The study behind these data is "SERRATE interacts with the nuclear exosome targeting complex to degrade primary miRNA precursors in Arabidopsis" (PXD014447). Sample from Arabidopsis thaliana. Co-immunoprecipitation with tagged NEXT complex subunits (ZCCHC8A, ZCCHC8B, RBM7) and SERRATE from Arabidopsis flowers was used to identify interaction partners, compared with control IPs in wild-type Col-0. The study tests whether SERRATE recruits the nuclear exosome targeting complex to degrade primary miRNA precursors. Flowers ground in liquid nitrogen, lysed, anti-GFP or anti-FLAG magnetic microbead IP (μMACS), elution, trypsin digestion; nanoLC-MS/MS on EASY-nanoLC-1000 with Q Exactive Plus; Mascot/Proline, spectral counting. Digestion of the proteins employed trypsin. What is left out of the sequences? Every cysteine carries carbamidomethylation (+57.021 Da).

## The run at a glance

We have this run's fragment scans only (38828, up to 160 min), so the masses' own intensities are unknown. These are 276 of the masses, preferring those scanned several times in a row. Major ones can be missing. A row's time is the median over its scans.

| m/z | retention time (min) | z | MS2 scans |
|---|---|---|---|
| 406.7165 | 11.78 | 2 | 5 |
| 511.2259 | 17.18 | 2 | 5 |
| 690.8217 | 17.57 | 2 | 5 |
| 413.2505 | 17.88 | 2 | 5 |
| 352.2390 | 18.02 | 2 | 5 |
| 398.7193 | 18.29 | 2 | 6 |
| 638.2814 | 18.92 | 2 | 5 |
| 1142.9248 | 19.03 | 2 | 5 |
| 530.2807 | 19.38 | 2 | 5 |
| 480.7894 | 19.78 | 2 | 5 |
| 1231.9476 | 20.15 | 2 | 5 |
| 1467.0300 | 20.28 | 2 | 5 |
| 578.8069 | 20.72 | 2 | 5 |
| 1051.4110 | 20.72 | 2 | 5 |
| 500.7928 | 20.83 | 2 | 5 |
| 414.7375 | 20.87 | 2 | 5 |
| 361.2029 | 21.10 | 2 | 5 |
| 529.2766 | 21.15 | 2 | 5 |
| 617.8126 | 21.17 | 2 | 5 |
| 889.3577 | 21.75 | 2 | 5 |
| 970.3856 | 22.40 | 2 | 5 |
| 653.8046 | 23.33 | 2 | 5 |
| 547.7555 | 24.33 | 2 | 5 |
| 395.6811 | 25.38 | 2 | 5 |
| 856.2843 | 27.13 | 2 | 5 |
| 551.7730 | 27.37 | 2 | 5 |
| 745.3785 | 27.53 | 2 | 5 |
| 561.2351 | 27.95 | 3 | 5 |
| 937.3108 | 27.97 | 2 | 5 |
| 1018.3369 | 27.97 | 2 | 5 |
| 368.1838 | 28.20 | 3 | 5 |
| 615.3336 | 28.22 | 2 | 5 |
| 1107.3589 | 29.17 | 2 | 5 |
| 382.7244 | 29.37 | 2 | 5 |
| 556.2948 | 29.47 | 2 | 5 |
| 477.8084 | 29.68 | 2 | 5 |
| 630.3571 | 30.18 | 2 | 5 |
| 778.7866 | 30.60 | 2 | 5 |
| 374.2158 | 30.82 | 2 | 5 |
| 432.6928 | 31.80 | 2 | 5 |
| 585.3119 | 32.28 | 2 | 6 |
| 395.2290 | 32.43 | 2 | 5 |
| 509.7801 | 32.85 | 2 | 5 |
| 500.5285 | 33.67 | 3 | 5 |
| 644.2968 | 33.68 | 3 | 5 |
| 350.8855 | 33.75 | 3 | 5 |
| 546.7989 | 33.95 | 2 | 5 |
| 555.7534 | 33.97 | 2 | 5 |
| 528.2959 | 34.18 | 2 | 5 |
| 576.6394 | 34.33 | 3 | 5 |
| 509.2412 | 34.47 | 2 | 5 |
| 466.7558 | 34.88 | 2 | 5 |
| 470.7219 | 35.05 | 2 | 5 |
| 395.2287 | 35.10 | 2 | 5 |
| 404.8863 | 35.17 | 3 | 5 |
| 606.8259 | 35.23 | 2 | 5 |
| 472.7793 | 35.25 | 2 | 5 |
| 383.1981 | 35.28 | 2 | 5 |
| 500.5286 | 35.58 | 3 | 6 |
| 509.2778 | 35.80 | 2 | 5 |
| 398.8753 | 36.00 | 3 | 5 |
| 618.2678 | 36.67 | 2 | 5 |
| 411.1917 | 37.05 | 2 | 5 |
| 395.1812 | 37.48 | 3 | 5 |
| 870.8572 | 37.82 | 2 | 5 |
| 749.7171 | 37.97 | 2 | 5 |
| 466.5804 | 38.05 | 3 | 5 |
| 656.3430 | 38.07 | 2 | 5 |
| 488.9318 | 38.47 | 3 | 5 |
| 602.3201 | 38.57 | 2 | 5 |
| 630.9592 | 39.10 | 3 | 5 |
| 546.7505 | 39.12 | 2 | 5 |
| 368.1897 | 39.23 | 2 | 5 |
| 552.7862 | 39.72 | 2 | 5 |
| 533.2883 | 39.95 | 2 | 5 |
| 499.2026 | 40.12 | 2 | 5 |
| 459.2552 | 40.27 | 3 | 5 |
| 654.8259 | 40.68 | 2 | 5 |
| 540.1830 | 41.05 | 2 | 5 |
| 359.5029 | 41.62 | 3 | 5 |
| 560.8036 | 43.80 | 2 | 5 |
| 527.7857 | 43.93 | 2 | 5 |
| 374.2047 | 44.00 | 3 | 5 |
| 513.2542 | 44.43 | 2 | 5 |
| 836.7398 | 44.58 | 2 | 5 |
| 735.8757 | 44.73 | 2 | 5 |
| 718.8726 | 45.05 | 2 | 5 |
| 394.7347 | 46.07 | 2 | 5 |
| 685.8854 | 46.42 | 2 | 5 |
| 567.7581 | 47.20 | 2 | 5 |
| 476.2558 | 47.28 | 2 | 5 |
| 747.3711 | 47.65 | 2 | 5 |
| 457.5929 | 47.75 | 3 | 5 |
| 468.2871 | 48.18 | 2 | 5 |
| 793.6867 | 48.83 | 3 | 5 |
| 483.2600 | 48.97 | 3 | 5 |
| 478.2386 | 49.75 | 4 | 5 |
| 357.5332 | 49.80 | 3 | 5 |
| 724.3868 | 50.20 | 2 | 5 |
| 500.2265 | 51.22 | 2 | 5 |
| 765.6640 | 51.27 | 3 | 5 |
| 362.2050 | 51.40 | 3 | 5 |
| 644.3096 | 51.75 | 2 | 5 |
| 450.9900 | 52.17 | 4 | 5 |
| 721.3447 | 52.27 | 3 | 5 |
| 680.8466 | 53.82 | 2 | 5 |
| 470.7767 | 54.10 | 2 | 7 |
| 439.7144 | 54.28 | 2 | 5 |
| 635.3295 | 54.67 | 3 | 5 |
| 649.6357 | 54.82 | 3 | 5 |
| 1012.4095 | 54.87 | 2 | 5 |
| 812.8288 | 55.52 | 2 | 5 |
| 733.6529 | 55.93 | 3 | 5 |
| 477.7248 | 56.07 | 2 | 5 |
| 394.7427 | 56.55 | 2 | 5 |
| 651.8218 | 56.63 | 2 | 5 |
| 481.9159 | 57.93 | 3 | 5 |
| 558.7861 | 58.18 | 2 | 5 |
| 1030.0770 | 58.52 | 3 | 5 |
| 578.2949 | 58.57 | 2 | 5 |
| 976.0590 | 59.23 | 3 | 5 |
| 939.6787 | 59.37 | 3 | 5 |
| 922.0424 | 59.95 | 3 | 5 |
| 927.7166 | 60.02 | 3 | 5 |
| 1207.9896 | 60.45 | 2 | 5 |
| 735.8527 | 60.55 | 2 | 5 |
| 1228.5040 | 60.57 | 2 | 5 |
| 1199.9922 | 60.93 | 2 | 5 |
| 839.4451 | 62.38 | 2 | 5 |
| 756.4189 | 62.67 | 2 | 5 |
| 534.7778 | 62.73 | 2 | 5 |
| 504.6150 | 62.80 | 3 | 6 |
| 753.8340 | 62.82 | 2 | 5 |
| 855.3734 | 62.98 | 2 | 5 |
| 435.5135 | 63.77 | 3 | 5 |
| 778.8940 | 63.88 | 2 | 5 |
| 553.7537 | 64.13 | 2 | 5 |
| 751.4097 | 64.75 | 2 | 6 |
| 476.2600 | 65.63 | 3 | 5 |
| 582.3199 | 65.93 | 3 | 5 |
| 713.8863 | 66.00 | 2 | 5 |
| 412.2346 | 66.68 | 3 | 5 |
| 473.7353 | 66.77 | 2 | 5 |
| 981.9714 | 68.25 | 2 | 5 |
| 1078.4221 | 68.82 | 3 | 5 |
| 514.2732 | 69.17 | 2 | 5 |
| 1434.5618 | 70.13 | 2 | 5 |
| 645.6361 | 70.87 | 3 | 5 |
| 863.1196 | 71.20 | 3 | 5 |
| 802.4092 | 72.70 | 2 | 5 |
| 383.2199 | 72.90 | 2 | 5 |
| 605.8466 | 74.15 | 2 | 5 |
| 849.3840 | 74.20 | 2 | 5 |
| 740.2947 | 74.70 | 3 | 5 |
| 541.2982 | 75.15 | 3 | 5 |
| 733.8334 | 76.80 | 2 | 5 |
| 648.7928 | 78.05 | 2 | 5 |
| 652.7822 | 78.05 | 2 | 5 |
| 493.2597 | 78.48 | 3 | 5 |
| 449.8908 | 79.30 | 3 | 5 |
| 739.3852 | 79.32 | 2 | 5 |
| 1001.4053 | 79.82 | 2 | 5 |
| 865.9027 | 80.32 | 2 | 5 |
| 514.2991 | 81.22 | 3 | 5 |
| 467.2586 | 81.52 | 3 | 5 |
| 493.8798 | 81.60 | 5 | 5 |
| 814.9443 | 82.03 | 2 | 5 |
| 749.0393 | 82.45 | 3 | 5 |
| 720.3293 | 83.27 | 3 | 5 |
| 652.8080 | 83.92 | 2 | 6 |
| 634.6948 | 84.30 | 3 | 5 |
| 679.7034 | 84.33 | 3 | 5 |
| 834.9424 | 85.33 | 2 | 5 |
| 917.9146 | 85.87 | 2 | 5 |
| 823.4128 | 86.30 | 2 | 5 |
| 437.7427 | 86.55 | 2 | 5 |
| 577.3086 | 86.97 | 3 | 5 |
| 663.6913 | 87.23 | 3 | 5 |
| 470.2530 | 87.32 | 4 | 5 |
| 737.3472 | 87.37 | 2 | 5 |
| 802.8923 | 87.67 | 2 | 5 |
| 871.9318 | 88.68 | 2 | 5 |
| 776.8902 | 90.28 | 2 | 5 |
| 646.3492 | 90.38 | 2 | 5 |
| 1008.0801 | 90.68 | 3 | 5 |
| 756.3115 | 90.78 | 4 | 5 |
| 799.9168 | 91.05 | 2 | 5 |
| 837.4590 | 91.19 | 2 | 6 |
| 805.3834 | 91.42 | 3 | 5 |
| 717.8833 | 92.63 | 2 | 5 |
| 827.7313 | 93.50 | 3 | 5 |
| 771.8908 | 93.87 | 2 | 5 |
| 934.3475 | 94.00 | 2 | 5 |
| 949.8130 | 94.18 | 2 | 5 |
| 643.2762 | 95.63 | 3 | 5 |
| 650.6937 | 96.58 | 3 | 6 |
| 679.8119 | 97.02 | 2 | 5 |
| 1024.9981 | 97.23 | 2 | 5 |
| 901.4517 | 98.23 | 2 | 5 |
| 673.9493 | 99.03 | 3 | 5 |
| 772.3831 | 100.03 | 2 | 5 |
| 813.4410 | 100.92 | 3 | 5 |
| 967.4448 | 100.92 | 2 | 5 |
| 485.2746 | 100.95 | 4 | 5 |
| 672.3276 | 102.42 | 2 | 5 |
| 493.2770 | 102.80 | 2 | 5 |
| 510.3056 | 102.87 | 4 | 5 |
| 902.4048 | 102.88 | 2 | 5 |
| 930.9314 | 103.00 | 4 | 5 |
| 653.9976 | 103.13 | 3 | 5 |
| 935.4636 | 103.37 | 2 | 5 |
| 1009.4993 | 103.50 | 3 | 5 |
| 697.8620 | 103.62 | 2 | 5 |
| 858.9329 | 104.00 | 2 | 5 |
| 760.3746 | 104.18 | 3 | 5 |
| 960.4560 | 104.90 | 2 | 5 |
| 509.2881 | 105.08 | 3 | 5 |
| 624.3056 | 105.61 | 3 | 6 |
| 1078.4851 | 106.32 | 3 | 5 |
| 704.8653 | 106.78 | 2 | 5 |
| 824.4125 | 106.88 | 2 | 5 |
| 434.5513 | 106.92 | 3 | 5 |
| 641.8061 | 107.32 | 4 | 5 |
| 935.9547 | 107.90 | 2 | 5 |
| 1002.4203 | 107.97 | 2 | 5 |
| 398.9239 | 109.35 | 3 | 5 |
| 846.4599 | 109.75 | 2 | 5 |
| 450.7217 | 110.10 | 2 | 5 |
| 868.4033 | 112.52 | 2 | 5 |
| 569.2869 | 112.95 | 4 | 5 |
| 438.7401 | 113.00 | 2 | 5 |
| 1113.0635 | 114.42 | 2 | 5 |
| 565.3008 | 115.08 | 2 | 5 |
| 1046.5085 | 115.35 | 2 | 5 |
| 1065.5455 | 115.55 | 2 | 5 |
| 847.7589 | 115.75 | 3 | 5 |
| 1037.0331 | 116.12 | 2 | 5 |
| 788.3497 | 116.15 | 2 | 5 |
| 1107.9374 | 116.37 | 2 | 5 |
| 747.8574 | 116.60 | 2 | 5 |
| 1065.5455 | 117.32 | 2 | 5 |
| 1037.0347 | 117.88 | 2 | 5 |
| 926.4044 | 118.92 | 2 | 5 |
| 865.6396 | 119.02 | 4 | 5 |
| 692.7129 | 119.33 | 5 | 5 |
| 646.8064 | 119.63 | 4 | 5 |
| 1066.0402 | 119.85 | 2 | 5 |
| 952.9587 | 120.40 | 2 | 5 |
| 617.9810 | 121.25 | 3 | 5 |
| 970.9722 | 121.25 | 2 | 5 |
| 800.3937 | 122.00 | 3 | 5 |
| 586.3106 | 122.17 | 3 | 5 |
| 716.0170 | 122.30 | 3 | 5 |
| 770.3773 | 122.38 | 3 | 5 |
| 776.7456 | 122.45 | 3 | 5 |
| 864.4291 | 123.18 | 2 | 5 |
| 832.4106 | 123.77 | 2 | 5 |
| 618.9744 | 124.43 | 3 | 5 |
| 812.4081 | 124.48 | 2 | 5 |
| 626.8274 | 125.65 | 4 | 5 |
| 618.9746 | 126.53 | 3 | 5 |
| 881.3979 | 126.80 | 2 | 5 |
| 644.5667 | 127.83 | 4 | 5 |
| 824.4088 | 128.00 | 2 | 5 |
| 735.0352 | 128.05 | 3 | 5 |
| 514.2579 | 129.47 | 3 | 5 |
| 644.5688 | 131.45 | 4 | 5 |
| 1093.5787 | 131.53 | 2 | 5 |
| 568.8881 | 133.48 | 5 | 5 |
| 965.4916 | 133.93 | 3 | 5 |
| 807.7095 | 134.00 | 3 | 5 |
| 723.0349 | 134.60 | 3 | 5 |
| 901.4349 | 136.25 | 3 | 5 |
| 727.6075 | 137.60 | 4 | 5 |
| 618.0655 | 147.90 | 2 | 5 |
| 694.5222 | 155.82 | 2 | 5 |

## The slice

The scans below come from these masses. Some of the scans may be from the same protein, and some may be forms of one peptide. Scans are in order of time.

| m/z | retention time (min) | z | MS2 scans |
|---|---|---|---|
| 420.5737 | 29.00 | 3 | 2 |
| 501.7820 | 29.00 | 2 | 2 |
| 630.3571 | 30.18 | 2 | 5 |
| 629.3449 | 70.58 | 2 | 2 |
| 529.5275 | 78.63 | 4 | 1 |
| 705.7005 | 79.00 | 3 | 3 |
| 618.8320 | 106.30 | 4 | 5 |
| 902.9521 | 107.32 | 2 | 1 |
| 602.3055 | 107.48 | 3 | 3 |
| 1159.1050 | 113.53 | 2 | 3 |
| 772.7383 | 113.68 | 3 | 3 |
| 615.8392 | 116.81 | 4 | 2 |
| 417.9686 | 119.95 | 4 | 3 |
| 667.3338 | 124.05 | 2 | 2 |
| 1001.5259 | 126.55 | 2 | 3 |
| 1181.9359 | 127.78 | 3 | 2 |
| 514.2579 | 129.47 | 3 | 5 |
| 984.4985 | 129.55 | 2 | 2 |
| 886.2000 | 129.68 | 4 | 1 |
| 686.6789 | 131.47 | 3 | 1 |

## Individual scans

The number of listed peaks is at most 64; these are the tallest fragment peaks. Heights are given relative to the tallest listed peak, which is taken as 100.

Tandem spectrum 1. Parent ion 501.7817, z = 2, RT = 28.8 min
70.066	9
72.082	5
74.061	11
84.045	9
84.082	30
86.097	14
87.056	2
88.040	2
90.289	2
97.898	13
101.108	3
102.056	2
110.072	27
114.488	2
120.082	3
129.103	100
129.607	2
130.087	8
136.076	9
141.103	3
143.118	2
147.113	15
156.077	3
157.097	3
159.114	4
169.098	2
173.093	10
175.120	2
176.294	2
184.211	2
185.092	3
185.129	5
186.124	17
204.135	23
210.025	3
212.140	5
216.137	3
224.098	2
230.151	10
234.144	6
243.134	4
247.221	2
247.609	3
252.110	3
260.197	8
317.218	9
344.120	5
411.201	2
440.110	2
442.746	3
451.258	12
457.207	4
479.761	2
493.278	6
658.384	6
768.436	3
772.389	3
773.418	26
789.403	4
Possible identities:
- TKDNNLLGK - fairly high
Ion assignments: {"y1": 147.113, "y2": 204.135, "y3": 317.218, "y6": 658.384, "y7": 773.418, "y8^2": 451.258, "b2": 230.151, "y1-H2O": 129.103, "y1-NH3": 130.087, "y2-H2O": 186.124, "y8-NH3^2": 442.746, "b2-H2O": 212.140, "a1": 74.061, "internal-DNN": 344.120, "internal-DNNL": 457.207, "imm K-NH3": 84.082, "imm L/I": 86.097, "imm N": 87.056, "imm D": 88.040, "imm K": 101.108}

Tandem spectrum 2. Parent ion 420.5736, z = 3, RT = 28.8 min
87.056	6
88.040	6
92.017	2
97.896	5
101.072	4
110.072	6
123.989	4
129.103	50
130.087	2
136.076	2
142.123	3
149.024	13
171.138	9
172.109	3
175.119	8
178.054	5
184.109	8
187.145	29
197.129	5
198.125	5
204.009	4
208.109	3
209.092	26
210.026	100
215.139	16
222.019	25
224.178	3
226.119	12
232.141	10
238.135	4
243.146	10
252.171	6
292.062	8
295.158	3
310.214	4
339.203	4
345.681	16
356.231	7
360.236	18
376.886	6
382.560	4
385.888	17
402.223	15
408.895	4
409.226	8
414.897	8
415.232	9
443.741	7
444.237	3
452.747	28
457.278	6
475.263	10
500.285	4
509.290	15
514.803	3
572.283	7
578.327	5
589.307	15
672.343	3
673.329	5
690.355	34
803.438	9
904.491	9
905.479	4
Possible identities:
- NKITITNDKGR - high
Ion assignments: {"y1": 175.119, "y2": 232.141, "y3": 360.236, "y4": 475.263, "y4^2": 238.135, "y5": 589.307, "y5^2": 295.158, "y6": 690.355, "y6^2": 345.681, "y7": 803.438, "y7^2": 402.223, "y8": 904.491, "y8^2": 452.747, "y9^2": 509.290, "y10^3": 382.560, "b2": 243.146, "b3": 356.231, "b4": 457.278, "y3-NH3^2": 172.109, "y5-NH3": 572.283, "y6-H2O": 672.343, "y6-NH3": 673.329, "y8-H2O^2": 443.741, "y8-NH3^2": 444.237, "y9-H2O^2": 500.285, "b2-NH3": 226.119, "b3-NH3": 339.203, "a1": 87.056, "precursor-NH3^3": 414.897, "internal-IT-CO": 187.145, "internal-IT-H2O": 197.129, "internal-IT": 215.139, "imm D": 88.040, "precursor-NH3^3+i": 415.232}

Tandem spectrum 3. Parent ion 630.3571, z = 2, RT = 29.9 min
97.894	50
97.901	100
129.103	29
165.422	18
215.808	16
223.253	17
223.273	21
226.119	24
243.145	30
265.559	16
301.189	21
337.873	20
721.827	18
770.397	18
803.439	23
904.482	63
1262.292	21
Same neutral mass as scan 2, in a different charge state. Shared peaks include that scan's b2, y7 and y8.
Possible identities:
- NKITITNDKGR - fairly high
Ion assignments: {"y7": 803.439, "y8": 904.482, "b2": 243.145, "b2-NH3": 226.119}

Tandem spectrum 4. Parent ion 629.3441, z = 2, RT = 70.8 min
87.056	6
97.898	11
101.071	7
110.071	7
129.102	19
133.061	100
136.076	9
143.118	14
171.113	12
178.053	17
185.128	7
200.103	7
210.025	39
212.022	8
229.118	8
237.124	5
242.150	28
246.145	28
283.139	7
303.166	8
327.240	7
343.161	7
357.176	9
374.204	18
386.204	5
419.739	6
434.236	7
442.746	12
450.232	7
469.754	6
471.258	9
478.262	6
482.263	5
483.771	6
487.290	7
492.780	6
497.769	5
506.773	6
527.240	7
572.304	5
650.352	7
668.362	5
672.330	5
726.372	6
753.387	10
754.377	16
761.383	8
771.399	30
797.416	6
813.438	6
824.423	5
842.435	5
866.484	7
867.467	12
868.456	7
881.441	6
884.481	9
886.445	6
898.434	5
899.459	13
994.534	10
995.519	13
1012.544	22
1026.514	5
Possible identities:
- QATKDAGVIAGLN - high
Ion assignments: {"y1": 133.061, "y2": 246.145, "y3": 303.166, "y4": 374.204, "y5": 487.290, "b2": 200.103, "b7": 672.330, "b8": 771.399, "b8^2": 386.204, "b9": 884.481, "b9^2": 442.746, "b10^2": 478.262, "b11": 1012.544, "b11^2": 506.773, "y2-NH3": 229.118, "y4-NH3": 357.176, "b3-H2O": 283.139, "b5-NH3": 527.240, "b8-H2O": 753.387, "b8-NH3": 754.377, "b9-NH3^2": 434.236, "b10-NH3^2": 469.754, "b11-H2O": 994.534, "b11-NH3": 995.519, "b11-H2O^2": 497.769, "a1": 101.071, "internal-GL-CO": 143.118, "internal-GL": 171.113, "internal-IA": 185.128, "internal-IAG": 242.150, "internal-DAGV": 343.161, "imm N": 87.056}

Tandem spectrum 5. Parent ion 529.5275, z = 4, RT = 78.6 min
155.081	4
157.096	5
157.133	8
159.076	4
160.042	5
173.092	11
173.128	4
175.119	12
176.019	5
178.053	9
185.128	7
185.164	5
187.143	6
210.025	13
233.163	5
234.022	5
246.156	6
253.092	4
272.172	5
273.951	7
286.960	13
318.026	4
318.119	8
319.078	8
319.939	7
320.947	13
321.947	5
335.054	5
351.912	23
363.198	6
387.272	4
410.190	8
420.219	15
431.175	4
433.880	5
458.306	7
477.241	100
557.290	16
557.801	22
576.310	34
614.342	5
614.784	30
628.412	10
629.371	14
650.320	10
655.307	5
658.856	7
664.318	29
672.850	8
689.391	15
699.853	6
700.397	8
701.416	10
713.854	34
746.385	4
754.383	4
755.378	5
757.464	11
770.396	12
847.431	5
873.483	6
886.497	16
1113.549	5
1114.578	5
Possible identities:
- DAKMDKSTVHDVVLVGGSTR - high
Ion assignments: {"y1": 175.119, "y3": 363.198, "y4": 420.219, "y5": 477.241, "y6": 576.310, "y7": 689.391, "b11^2": 614.784, "b11^3": 410.190, "b12^2": 664.318, "b13^2": 713.854, "b14^2": 770.396, "b12-H2O^2": 655.307, "a2": 159.076, "internal-VG": 157.096, "internal-HD": 253.092}

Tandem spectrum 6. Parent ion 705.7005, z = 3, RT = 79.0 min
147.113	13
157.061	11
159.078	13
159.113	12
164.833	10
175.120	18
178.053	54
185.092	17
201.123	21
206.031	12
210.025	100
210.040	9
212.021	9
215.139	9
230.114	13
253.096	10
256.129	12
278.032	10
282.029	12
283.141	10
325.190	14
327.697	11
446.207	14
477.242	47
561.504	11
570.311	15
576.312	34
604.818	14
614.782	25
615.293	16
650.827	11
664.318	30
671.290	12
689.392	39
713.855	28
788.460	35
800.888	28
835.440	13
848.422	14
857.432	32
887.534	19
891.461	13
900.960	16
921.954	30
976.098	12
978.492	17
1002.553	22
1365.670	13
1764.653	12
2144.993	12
Same neutral mass as scan 5, at another charge and at about the same time. Recurring here: scan 5's b11^2, b12^2, b13^2, y1, y5, y6 and y7.
Possible identities:
- DAKMDKSTVHDVVLVGGSTR - high
Ion assignments: {"y1": 175.120, "y5": 477.242, "y6": 576.312, "y7": 689.392, "y8": 788.460, "y9": 887.534, "y10": 1002.553, "y11^2": 570.311, "y16^2": 835.440, "y17^2": 900.960, "b4": 446.207, "b11^2": 614.782, "b12^2": 664.318, "b13^2": 713.855, "a2": 159.078}

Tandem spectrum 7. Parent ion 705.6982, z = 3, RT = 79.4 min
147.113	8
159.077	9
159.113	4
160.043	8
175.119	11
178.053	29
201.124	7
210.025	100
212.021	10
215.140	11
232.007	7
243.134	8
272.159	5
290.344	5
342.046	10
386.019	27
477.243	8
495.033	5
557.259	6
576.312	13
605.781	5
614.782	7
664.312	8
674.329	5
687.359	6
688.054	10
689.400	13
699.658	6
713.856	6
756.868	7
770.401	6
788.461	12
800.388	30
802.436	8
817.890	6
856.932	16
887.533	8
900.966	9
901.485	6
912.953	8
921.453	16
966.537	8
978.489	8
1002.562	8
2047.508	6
Same precursor as scan 6 and at about the same time. The peaks in common include scan 6's y1, y5, y6, y7, y8, y9, y10 and y17^2.
Possible identities:
- DAKMDKSTVHDVVLVGGSTR - fairly high
Ion assignments: {"y1": 175.119, "y5": 477.243, "y6": 576.312, "y7": 689.400, "y8": 788.461, "y9": 887.533, "y10": 1002.562, "y17^2": 900.966, "b11^2": 614.782, "b12^2": 664.312, "b13^2": 713.856, "b14^2": 770.401, "b11-H2O^2": 605.781, "a2": 159.077}

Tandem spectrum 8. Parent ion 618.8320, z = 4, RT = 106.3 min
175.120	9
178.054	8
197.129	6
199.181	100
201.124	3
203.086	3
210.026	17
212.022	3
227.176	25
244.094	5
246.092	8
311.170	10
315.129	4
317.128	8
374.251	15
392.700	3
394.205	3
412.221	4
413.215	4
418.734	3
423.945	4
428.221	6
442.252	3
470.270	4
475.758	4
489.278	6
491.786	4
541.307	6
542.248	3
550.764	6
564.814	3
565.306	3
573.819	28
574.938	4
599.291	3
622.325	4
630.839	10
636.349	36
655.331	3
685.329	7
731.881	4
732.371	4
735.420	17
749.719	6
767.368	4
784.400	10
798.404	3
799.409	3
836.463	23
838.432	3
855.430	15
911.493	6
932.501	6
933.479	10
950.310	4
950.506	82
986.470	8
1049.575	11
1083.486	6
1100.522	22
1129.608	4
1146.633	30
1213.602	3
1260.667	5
Possible identities:
- LIGDAAKNQVAMNPVNTVFDAKR - high
Ion assignments: {"y1": 175.120, "y3": 374.251, "y4": 489.278, "y5": 636.349, "y6": 735.420, "y7": 836.463, "y7^2": 418.734, "y8": 950.506, "y8^2": 475.758, "y9": 1049.575, "y10": 1146.633, "y10^2": 573.819, "y11": 1260.667, "y11^2": 630.839, "y13^2": 731.881, "b2": 227.176, "b5": 470.270, "b6": 541.307, "b9": 911.493, "y8-H2O": 932.501, "y8-NH3": 933.479, "y10-NH3": 1129.608, "y10-H2O^2": 564.814, "y10-NH3^2": 565.306, "y11-NH3^2": 622.325, "b13-NH3^2": 655.331, "a2": 199.181, "internal-PV": 197.129, "internal-TV": 201.124, "internal-AM": 203.086, "internal-GDA": 244.094, "internal-MN": 246.092, "internal-NPV": 311.170, "internal-GDAA": 315.129, "internal-AMN": 317.128, "internal-PVNT": 412.221, "internal-NQVA": 413.215}

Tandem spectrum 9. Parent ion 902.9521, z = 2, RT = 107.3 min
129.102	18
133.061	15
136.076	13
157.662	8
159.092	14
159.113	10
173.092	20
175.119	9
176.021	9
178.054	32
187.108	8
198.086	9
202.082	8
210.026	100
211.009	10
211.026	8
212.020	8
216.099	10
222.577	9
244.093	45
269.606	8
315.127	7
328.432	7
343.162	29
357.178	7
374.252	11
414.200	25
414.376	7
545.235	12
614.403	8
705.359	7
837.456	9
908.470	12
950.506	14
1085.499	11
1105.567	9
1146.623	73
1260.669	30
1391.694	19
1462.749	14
Relative to scan 8, this peptide measures about 667.41 Da lighter. The peaks in common include that scan's y1, y3, y8, y10 and y11.
Possible identities:
- N[+0.9840]QVAMNPVNTVFDAKR - medium
- NQ[+0.9840]VAMNPVNTVFDAKR - very low
Ion assignments for the first candidate: {"y1": 175.119, "y3": 374.252, "y8": 950.506, "y10": 1146.623, "y11": 1260.669, "y13": 1462.749, "b2": 244.093, "b3": 343.162, "b4": 414.200, "b5": 545.235, "a2": 216.099}

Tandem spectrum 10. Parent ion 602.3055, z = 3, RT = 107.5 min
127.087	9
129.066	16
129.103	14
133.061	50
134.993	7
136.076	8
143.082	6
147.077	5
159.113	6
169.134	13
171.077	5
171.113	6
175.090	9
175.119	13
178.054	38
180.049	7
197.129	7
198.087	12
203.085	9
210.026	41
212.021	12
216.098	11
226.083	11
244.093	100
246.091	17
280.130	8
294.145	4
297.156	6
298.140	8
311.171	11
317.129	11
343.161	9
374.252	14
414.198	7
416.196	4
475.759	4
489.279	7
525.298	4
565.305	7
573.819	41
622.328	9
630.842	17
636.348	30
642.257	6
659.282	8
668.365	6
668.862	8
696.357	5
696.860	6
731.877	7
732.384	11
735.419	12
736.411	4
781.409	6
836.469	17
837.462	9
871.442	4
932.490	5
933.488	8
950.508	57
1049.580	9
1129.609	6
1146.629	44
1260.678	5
Compared with scan 8, this peptide measures about 667.40 Da lighter. Recurring here: that scan's y8, y8^2, y9, y10, y10^2, y11, y11^2 and y13^2. Moved by the same mass: that scan's b9 to 244.093 (b2 here).
Possible identities:
- N[+0.9840]QVAMNPVNTVFDAKR - medium
- NQ[+0.9840]VAMNPVNTVFDAKR - very low
Ion assignments for the first candidate: {"y1": 175.119, "y3": 374.252, "y4": 489.279, "y5": 636.348, "y6": 735.419, "y7": 836.469, "y8": 950.508, "y8^2": 475.759, "y9": 1049.580, "y9^2": 525.298, "y10": 1146.629, "y10^2": 573.819, "y11": 1260.678, "y11^2": 630.842, "y12^2": 696.357, "y13^2": 731.877, "y14^2": 781.409, "b2": 244.093, "b3": 343.161, "b4": 414.198, "b6": 659.282, "y8-H2O": 932.490, "y8-NH3": 933.488, "y10-NH3": 1129.609, "y10-NH3^2": 565.305, "y11-NH3^2": 622.328, "b2-H2O": 226.083, "b6-NH3": 642.257, "a2": 216.098, "internal-PV-CO": 169.134, "internal-VA": 171.113, "internal-AM-CO": 175.090, "internal-PV": 197.129, "internal-AM": 203.085, "internal-MN": 246.091, "internal-NPV": 311.171, "internal-AMN": 317.129, "internal-VAMN": 416.196, "y12^2+i": 696.860, "y13^2+i": 732.384}

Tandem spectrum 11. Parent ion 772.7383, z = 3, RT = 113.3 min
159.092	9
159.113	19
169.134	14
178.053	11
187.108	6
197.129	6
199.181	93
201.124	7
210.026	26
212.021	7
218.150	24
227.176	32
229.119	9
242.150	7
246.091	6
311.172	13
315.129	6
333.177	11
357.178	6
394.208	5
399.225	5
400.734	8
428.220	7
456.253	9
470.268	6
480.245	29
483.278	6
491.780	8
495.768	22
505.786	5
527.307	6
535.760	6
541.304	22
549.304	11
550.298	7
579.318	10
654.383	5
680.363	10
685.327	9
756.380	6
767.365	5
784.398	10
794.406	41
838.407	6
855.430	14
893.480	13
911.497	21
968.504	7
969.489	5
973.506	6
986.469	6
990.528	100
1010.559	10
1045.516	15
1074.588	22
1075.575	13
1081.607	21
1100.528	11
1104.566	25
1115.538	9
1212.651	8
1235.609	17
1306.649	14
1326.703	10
Against scan 8, this peptide measures about 156.11 Da lighter. Shared peaks include that scan's b2, b5, b6 and b9. Shifted by that mass: scan 8's y3 to 218.150 (y2 here), y4 to 333.177 (y3 here), y5 to 480.245 (y4 here), y6 to 579.318 (y5 here), y7 to 680.363 (y6 here).
Possible identities:
- LIGDAAKNQVAMNPVNTVFDAK - high
Ion assignments: {"y2": 218.150, "y3": 333.177, "y4": 480.245, "y5": 579.318, "y6": 680.363, "y7": 794.406, "y8": 893.480, "y9": 990.528, "y9^2": 495.768, "y10": 1104.566, "y11": 1235.609, "y12": 1306.649, "y20^2": 1045.516, "b2": 227.176, "b4": 399.225, "b5": 470.268, "b6": 541.304, "b9": 911.497, "b9^2": 456.253, "b10": 1010.559, "b10^2": 505.786, "b11": 1081.607, "b12": 1212.651, "b13": 1326.703, "y2-NH3": 201.124, "y9-NH3": 973.506, "a2": 199.181, "internal-PV-CO": 169.134, "internal-PV": 197.129, "internal-MN": 246.091, "internal-NPV": 311.172, "internal-GDAA": 315.129, "internal-IGDA": 357.178}

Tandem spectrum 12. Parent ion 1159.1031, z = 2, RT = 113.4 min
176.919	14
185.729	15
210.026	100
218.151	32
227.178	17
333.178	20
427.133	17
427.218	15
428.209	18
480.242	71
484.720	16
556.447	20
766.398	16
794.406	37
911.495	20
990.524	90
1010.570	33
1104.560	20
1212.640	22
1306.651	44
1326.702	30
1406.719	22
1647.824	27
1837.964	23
Possible identities:
- LIGDAAKNQVAMNPVNTVFDAK via the M+1 peak - fairly high
Ion assignments: {"y2": 218.151, "y3": 333.178, "y4": 480.242, "y7": 794.406, "y9": 990.524, "y10": 1104.560, "y12": 1306.651, "y15": 1647.824, "b2": 227.178, "b9": 911.495, "b10": 1010.570, "b12": 1212.640, "b13": 1326.702, "b8-NH3": 766.398, "b14-NH3": 1406.719}

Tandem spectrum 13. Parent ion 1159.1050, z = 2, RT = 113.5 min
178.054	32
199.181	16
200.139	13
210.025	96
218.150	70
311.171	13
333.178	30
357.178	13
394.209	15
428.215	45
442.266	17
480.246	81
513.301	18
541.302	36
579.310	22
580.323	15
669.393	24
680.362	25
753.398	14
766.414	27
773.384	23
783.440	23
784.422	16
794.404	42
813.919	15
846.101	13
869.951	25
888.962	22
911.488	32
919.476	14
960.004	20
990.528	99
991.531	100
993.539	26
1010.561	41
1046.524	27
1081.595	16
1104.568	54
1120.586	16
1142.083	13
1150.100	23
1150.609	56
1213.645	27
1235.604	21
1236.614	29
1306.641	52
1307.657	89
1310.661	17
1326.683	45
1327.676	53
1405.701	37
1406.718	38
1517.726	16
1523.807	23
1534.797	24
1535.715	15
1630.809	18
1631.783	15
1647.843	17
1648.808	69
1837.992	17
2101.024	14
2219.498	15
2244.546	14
Possible identities:
- LIGDAAKNQVAMNPVNTVFDAK via the M+1 peak - high
Ion assignments: {"y2": 218.150, "y3": 333.178, "y4": 480.246, "y5": 579.310, "y6": 680.362, "y7": 794.404, "y9": 990.528, "y10": 1104.568, "y11": 1235.604, "y12": 1306.641, "y13": 1405.701, "y15": 1647.843, "b6": 541.302, "b7": 669.393, "b8": 783.440, "b9": 911.488, "b10": 1010.561, "b11": 1081.595, "b13": 1326.683, "y2-H2O": 200.139, "y15-NH3": 1630.809, "b8-NH3": 766.414, "b10-NH3": 993.539, "b14-NH3": 1406.718, "b15-NH3^2": 753.398, "a2": 199.181, "a6": 513.301, "precursor-NH3^2": 1150.100, "internal-NPV": 311.171, "internal-IGDA": 357.178, "y9+i": 991.531, "precursor-NH3^2+i": 1150.609, "y11+i": 1236.614, "b13+i": 1327.676}

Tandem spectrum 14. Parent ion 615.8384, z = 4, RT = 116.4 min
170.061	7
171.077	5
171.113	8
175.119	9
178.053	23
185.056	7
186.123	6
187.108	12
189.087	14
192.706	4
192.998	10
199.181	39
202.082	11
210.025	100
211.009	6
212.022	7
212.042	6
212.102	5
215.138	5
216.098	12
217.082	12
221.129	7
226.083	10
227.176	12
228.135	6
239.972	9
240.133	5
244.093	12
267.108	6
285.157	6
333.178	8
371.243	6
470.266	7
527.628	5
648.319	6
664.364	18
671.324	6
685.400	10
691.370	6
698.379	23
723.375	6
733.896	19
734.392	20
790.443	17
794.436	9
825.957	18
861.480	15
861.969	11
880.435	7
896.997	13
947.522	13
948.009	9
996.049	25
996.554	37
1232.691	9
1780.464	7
Possible identities:
- IINEPTAAAIAYGLDKKATSVGEK - high
Ion assignments: {"y3": 333.178, "y7": 691.370, "y12": 1232.691, "y13^2": 698.379, "y14^2": 733.896, "y15^2": 790.443, "y16^2": 825.957, "y17^2": 861.480, "y18^2": 896.997, "y19^2": 947.522, "y20^2": 996.049, "y20^3": 664.364, "b2": 227.176, "b4": 470.266, "a2": 199.181, "y14^2+i": 734.392, "y20^2+i": 996.554}

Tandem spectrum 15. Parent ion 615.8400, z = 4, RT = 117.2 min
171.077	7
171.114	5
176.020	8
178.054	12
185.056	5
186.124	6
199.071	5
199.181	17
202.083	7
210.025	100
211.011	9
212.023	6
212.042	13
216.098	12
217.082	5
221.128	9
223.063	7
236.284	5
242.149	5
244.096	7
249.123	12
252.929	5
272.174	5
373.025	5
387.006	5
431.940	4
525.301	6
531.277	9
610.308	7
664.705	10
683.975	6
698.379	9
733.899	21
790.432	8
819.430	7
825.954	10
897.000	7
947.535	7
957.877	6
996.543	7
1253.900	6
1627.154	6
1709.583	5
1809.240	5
Same precursor as scan 14. The peaks in common include that scan's y13^2, y14^2, y15^2, y16^2 and y18^2.
Possible identities:
- IINEPTAAAIAYGLDKKATSVGEK - fairly high
Ion assignments: {"y9": 947.535, "y13^2": 698.379, "y14^2": 733.899, "y15^2": 790.432, "y16^2": 825.954, "y18^2": 897.000, "a2": 199.181}

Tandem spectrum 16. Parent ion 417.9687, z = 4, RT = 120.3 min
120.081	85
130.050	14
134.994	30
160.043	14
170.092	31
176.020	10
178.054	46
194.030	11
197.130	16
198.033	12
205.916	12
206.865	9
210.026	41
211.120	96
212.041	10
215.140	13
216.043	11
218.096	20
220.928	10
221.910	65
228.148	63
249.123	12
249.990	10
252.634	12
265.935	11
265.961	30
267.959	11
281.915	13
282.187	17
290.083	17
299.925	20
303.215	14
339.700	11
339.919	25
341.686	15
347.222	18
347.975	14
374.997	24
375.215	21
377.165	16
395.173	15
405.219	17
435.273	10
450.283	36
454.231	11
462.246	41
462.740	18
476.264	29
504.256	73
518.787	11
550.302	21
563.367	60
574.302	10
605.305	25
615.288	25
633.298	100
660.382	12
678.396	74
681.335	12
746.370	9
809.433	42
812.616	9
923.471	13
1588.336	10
Possible identities:
- ARFEELNMDLFRK - high
Ion assignments: {"y2": 303.215, "y3": 450.283, "y4": 563.367, "y4^2": 282.187, "y5": 678.396, "y5^2": 339.700, "y6": 809.433, "y6^2": 405.219, "y7": 923.471, "y7^2": 462.246, "y8^2": 518.787, "b2": 228.148, "b3": 375.215, "b4": 504.256, "b4^2": 252.634, "b5": 633.298, "y5-H2O": 660.382, "y9-H2O^2": 574.302, "b2-NH3": 211.120, "b5-H2O": 615.288, "a3": 347.222, "a4": 476.264, "a5": 605.305, "imm F": 120.081}

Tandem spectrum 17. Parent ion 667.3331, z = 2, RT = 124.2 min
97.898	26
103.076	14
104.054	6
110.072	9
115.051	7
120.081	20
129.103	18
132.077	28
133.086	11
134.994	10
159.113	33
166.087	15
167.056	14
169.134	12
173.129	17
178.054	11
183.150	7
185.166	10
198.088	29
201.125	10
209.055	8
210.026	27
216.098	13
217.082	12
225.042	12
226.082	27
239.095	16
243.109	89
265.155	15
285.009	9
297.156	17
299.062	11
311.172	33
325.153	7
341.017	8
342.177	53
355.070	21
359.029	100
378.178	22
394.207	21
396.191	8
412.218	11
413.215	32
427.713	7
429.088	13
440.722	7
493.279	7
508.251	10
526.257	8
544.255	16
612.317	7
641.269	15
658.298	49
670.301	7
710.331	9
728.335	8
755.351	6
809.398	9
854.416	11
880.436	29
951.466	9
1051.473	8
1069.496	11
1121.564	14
Possible identities:
- NQVAMNPVNTVF - high
Ion assignments: {"y1": 166.087, "y2": 265.155, "b2": 243.109, "b3": 342.177, "b4": 413.215, "b5": 544.255, "b6": 658.298, "b7": 755.351, "b8": 854.416, "b2-NH3": 226.082, "b3-NH3": 325.153, "b4-NH3": 396.191, "b6-NH3": 641.269, "internal-NPV": 311.172, "internal-PVNT": 412.218, "imm M": 104.054, "imm F": 120.081}

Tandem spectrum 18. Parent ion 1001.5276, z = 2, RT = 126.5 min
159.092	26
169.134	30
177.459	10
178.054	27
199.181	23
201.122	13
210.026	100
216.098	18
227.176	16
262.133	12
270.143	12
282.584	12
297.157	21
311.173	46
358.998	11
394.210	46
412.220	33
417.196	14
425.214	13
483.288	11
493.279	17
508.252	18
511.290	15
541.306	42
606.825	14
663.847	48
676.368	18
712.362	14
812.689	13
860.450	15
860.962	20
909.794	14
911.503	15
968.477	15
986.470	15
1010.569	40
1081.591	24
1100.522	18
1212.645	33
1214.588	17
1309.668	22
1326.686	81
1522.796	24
Against scan 11, the neutral mass is about 314.15 Da lighter. Shared peaks include that scan's b2, b6, b9, b10, b11, b12 and b13. Moved by the same mass: that scan's y9 to 676.368 (y6 here).
Possible identities:
- LIGDAAKNQVAMNPVNTVF - high
Ion assignments: {"y6": 676.368, "b2": 227.176, "b6": 541.306, "b9": 911.503, "b10": 1010.569, "b11": 1081.591, "b12": 1212.645, "b12^2": 606.825, "b13": 1326.686, "b13^2": 663.847, "b14^2": 712.362, "b15": 1522.796, "b13-NH3": 1309.668, "b17-H2O^2": 860.450, "a2": 199.181, "internal-TV": 201.122, "internal-NT": 216.098, "internal-NPV": 311.173, "internal-PVNT": 412.220, "internal-NPVN": 425.214, "internal-PVNTV": 511.290}

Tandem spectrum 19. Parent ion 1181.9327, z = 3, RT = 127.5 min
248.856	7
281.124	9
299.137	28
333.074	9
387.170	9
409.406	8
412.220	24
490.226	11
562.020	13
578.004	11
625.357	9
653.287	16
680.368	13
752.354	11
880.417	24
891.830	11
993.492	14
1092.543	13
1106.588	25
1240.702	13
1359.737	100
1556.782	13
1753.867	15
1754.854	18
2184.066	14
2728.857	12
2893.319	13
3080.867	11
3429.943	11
Possible identities:
- NTTIPTKKEQVFSTYSDNQPGVLIQVYEGER via the M+2 peak - fairly high
Ion assignments: {"y4": 490.226, "y5": 653.287, "y6": 752.354, "y7": 880.417, "y8": 993.492, "y9": 1106.588, "y12": 1359.737, "y12^2": 680.368, "y27^2": 1556.782, "b11": 1240.702, "b3-H2O": 299.137, "b4-H2O": 412.220}

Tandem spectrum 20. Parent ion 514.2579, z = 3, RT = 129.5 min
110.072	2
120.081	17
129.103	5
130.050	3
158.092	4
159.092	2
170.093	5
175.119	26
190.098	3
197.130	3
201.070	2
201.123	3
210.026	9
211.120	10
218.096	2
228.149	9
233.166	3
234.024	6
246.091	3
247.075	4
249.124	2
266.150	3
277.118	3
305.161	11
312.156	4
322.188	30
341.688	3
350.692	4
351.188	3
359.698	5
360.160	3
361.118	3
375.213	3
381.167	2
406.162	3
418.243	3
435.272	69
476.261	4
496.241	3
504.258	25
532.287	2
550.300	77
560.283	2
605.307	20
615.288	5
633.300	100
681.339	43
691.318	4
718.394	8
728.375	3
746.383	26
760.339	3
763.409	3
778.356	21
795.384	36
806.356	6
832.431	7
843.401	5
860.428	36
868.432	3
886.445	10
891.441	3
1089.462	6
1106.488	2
Against scan 16, the neutral mass is about 128.09 Da lighter. The peaks in common include scan 16's b2, b3, b4 and b5. Shifted by that mass: that scan's y2 to 175.119 (y1 here), y3 to 322.188 (y2 here), y4 to 435.272 (y3 here), y5 to 550.300 (y4 here), y6 to 681.339 (y5 here).
Possible identities:
- ARFEELNMDLFR - high
Ion assignments: {"y1": 175.119, "y2": 322.188, "y3": 435.272, "y4": 550.300, "y5": 681.339, "y6": 795.384, "b2": 228.149, "b3": 375.213, "b4": 504.258, "b5": 633.300, "b6": 746.383, "b7": 860.428, "b8^2": 496.241, "b9": 1106.488, "y1-NH3": 158.092, "y2-NH3": 305.161, "y3-NH3": 418.243, "y4-H2O": 532.287, "y6-NH3": 778.356, "y7-NH3": 891.441, "b2-NH3": 211.120, "b5-H2O": 615.288, "b6-H2O": 728.375, "b7-NH3": 843.401, "b9-NH3": 1089.462, "a4": 476.261, "a5": 605.307, "a6": 718.394, "a7": 832.431, "internal-NM-CO": 218.096, "internal-NM": 246.091, "internal-MD": 247.075, "internal-FE-CO": 249.124, "internal-FE": 277.118, "internal-MDL": 360.160, "internal-NMD": 361.118, "internal-FEE": 406.162, "imm F": 120.081}

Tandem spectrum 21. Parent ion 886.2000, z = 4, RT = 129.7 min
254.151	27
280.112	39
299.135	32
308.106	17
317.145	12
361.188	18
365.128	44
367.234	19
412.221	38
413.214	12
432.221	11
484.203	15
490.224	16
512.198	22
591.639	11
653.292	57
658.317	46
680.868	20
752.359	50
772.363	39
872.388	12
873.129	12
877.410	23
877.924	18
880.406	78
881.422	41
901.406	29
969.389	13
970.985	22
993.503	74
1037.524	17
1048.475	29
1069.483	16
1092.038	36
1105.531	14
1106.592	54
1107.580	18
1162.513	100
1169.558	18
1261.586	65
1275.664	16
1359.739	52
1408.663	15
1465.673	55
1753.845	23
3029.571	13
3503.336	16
Possible identities:
- NTTIPTKKEQVFSTYSDNQPGVLIQVYEGER - fairly high
Ion assignments: {"y3": 361.188, "y4": 490.224, "y5": 653.292, "y6": 752.359, "y7": 880.406, "y8": 993.503, "y9": 1106.592, "y12": 1359.739, "b3": 317.145, "b17^2": 970.985, "b19^2": 1092.038, "b3-H2O": 299.135, "b4-H2O": 412.221, "internal-PGV": 254.151, "internal-PGVL": 367.234}
Further peaks fit a co-eluting peptide: CFGFVNFENPEDAAR [z=2] - b2 308.106, b3 365.128, y4 432.221, b4 512.198, y6 658.317, y7 772.363, y8 901.406, y9 1048.475, y10 1162.513, y11 1261.586, y13 1465.673

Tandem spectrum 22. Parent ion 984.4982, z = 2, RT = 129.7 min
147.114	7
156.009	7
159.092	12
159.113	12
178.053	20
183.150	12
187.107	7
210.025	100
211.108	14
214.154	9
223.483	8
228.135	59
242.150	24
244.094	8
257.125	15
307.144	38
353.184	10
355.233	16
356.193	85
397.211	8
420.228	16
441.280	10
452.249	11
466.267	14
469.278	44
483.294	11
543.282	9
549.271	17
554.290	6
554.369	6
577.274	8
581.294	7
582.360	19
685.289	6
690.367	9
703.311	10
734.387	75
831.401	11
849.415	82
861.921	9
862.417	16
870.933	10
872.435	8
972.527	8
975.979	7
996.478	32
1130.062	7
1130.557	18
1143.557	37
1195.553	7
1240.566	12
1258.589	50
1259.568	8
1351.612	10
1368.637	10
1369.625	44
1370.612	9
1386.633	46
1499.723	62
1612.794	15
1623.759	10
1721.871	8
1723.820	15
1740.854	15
Possible identities:
- VQQLLQDFFN[+0.9840]GKELCK - high
Ion assignments: {"y1": 147.114, "y2": 307.144, "y3": 420.228, "y4": 549.271, "y6": 734.387, "y7": 849.415, "y8": 996.478, "y9": 1143.557, "y10": 1258.589, "y11": 1386.633, "y12": 1499.723, "y13": 1612.794, "y14": 1740.854, "y14^2": 870.933, "b2": 228.135, "b3": 356.193, "b4": 469.278, "b5": 582.360, "b8": 972.527, "y7-H2O": 831.401, "y10-H2O": 1240.566, "y11-H2O": 1368.637, "y11-NH3": 1369.625, "y14-NH3": 1723.820, "y14-H2O^2": 861.921, "y14-NH3^2": 862.417, "b2-NH3": 211.108, "b4-NH3": 452.249, "a4": 441.280, "a5": 554.369, "precursor-NH3^2": 975.979, "internal-QL-CO": 214.154, "internal-QL": 242.150, "internal-QD": 244.094, "internal-QQ": 257.125, "internal-QLL": 355.233, "internal-QQLL": 483.294}

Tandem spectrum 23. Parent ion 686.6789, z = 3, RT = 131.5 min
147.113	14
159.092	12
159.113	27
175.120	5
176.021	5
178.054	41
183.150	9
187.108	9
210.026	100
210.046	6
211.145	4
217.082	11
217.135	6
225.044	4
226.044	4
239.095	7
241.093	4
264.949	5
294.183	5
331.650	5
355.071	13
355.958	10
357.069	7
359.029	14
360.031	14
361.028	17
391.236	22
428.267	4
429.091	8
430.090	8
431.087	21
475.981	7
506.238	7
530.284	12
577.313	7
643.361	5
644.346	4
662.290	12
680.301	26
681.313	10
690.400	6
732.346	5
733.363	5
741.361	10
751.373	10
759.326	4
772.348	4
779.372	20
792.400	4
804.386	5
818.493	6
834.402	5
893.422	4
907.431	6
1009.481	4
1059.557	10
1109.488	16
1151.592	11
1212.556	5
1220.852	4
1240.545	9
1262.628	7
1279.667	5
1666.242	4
Possible identities:
- RFSDSSVQSDMKLWPFK - high
Ion assignments: {"y1": 147.113, "y2": 294.183, "y3": 391.236, "y4": 577.313, "y5": 690.400, "y6": 818.493, "y9": 1151.592, "y10": 1279.667, "b4": 506.238, "b6": 680.301, "b7": 779.372, "b8": 907.431, "b10": 1109.488, "b11": 1240.545, "b13^2": 741.361, "b14^2": 834.402, "y10-NH3": 1262.628, "b6-H2O": 662.290, "b6-H2O^2": 331.650, "b13-H2O^2": 732.346, "a7": 751.373, "internal-KLW": 428.267, "imm W": 159.092}

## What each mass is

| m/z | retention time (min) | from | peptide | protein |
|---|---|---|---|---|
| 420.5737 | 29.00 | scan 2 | NKITITNDKGR | HSP70-1 (or a close relative) |
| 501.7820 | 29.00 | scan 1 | TKDNNLLGK | HSP70-1 (or a close relative) |
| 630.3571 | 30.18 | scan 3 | NKITITNDKGR | HSP70-1 (or a close relative) |
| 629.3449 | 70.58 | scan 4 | QATKDAGVIAGLN | HSP70-1 (or a close relative) |
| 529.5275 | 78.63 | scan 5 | DAKMDKSTVHDVVLVGGSTR | HSP70-1 |
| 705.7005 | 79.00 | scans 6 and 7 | DAKMDKSTVHDVVLVGGSTR | HSP70-1 |
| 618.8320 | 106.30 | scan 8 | LIGDAAKNQVAMNPVNTVFDAKR | HSP70-1 (or a close relative) |
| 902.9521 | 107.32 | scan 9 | N[+0.9840]QVAMNPVNTVFDAKR (site uncertain) | HSP70-1 (or a close relative) |
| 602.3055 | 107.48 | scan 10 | N[+0.9840]QVAMNPVNTVFDAKR (site uncertain) | HSP70-1 (or a close relative) |
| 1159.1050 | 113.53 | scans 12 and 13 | LIGDAAKNQVAMNPVNTVFDAK via the M+1 peak | HSP70-1 (or a close relative) |
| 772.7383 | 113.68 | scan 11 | LIGDAAKNQVAMNPVNTVFDAK | HSP70-1 (or a close relative) |
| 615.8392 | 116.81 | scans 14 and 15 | IINEPTAAAIAYGLDKKATSVGEK | HSP70-1 (or a close relative) |
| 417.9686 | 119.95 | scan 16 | ARFEELNMDLFRK | HSP70-1 (or a close relative) |
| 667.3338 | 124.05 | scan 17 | NQVAMNPVNTVF | HSP70-1 (or a close relative) |
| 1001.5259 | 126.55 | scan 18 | LIGDAAKNQVAMNPVNTVF | HSP70-1 (or a close relative) |
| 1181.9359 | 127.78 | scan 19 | NTTIPTKKEQVFSTYSDNQPGVLIQVYEGER via the M+2 peak | HSP70-1 (or a close relative) |
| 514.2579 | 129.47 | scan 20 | ARFEELNMDLFR | HSP70-1 (or a close relative) |
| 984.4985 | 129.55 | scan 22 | VQQLLQDFFN[+0.9840]GKELCK | HSP70-1 (or a close relative) |
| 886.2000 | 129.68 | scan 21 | NTTIPTKKEQVFSTYSDNQPGVLIQVYEGER | HSP70-1 (or a close relative) |
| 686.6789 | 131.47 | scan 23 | RFSDSSVQSDMKLWPFK | HSP70-1 |

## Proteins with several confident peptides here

- Scans 1, 2, 3, 4, 5, 6, 7, 8, 9, 10, 11, 12, 13, 14, 15, 16, 17, 18, 19, 20, 21, 22 and 23: 15 peptides of Heat shock 70 kDa protein 1 (HSP70-1, P22953). These scans cover residues 53-75, 80-96, 160-172, 176-199, 306-318, 329-348, 352-367, 423-453, 456-464 and 505-515 of its 651 residues. 13 of the peptides could also come from a close relative.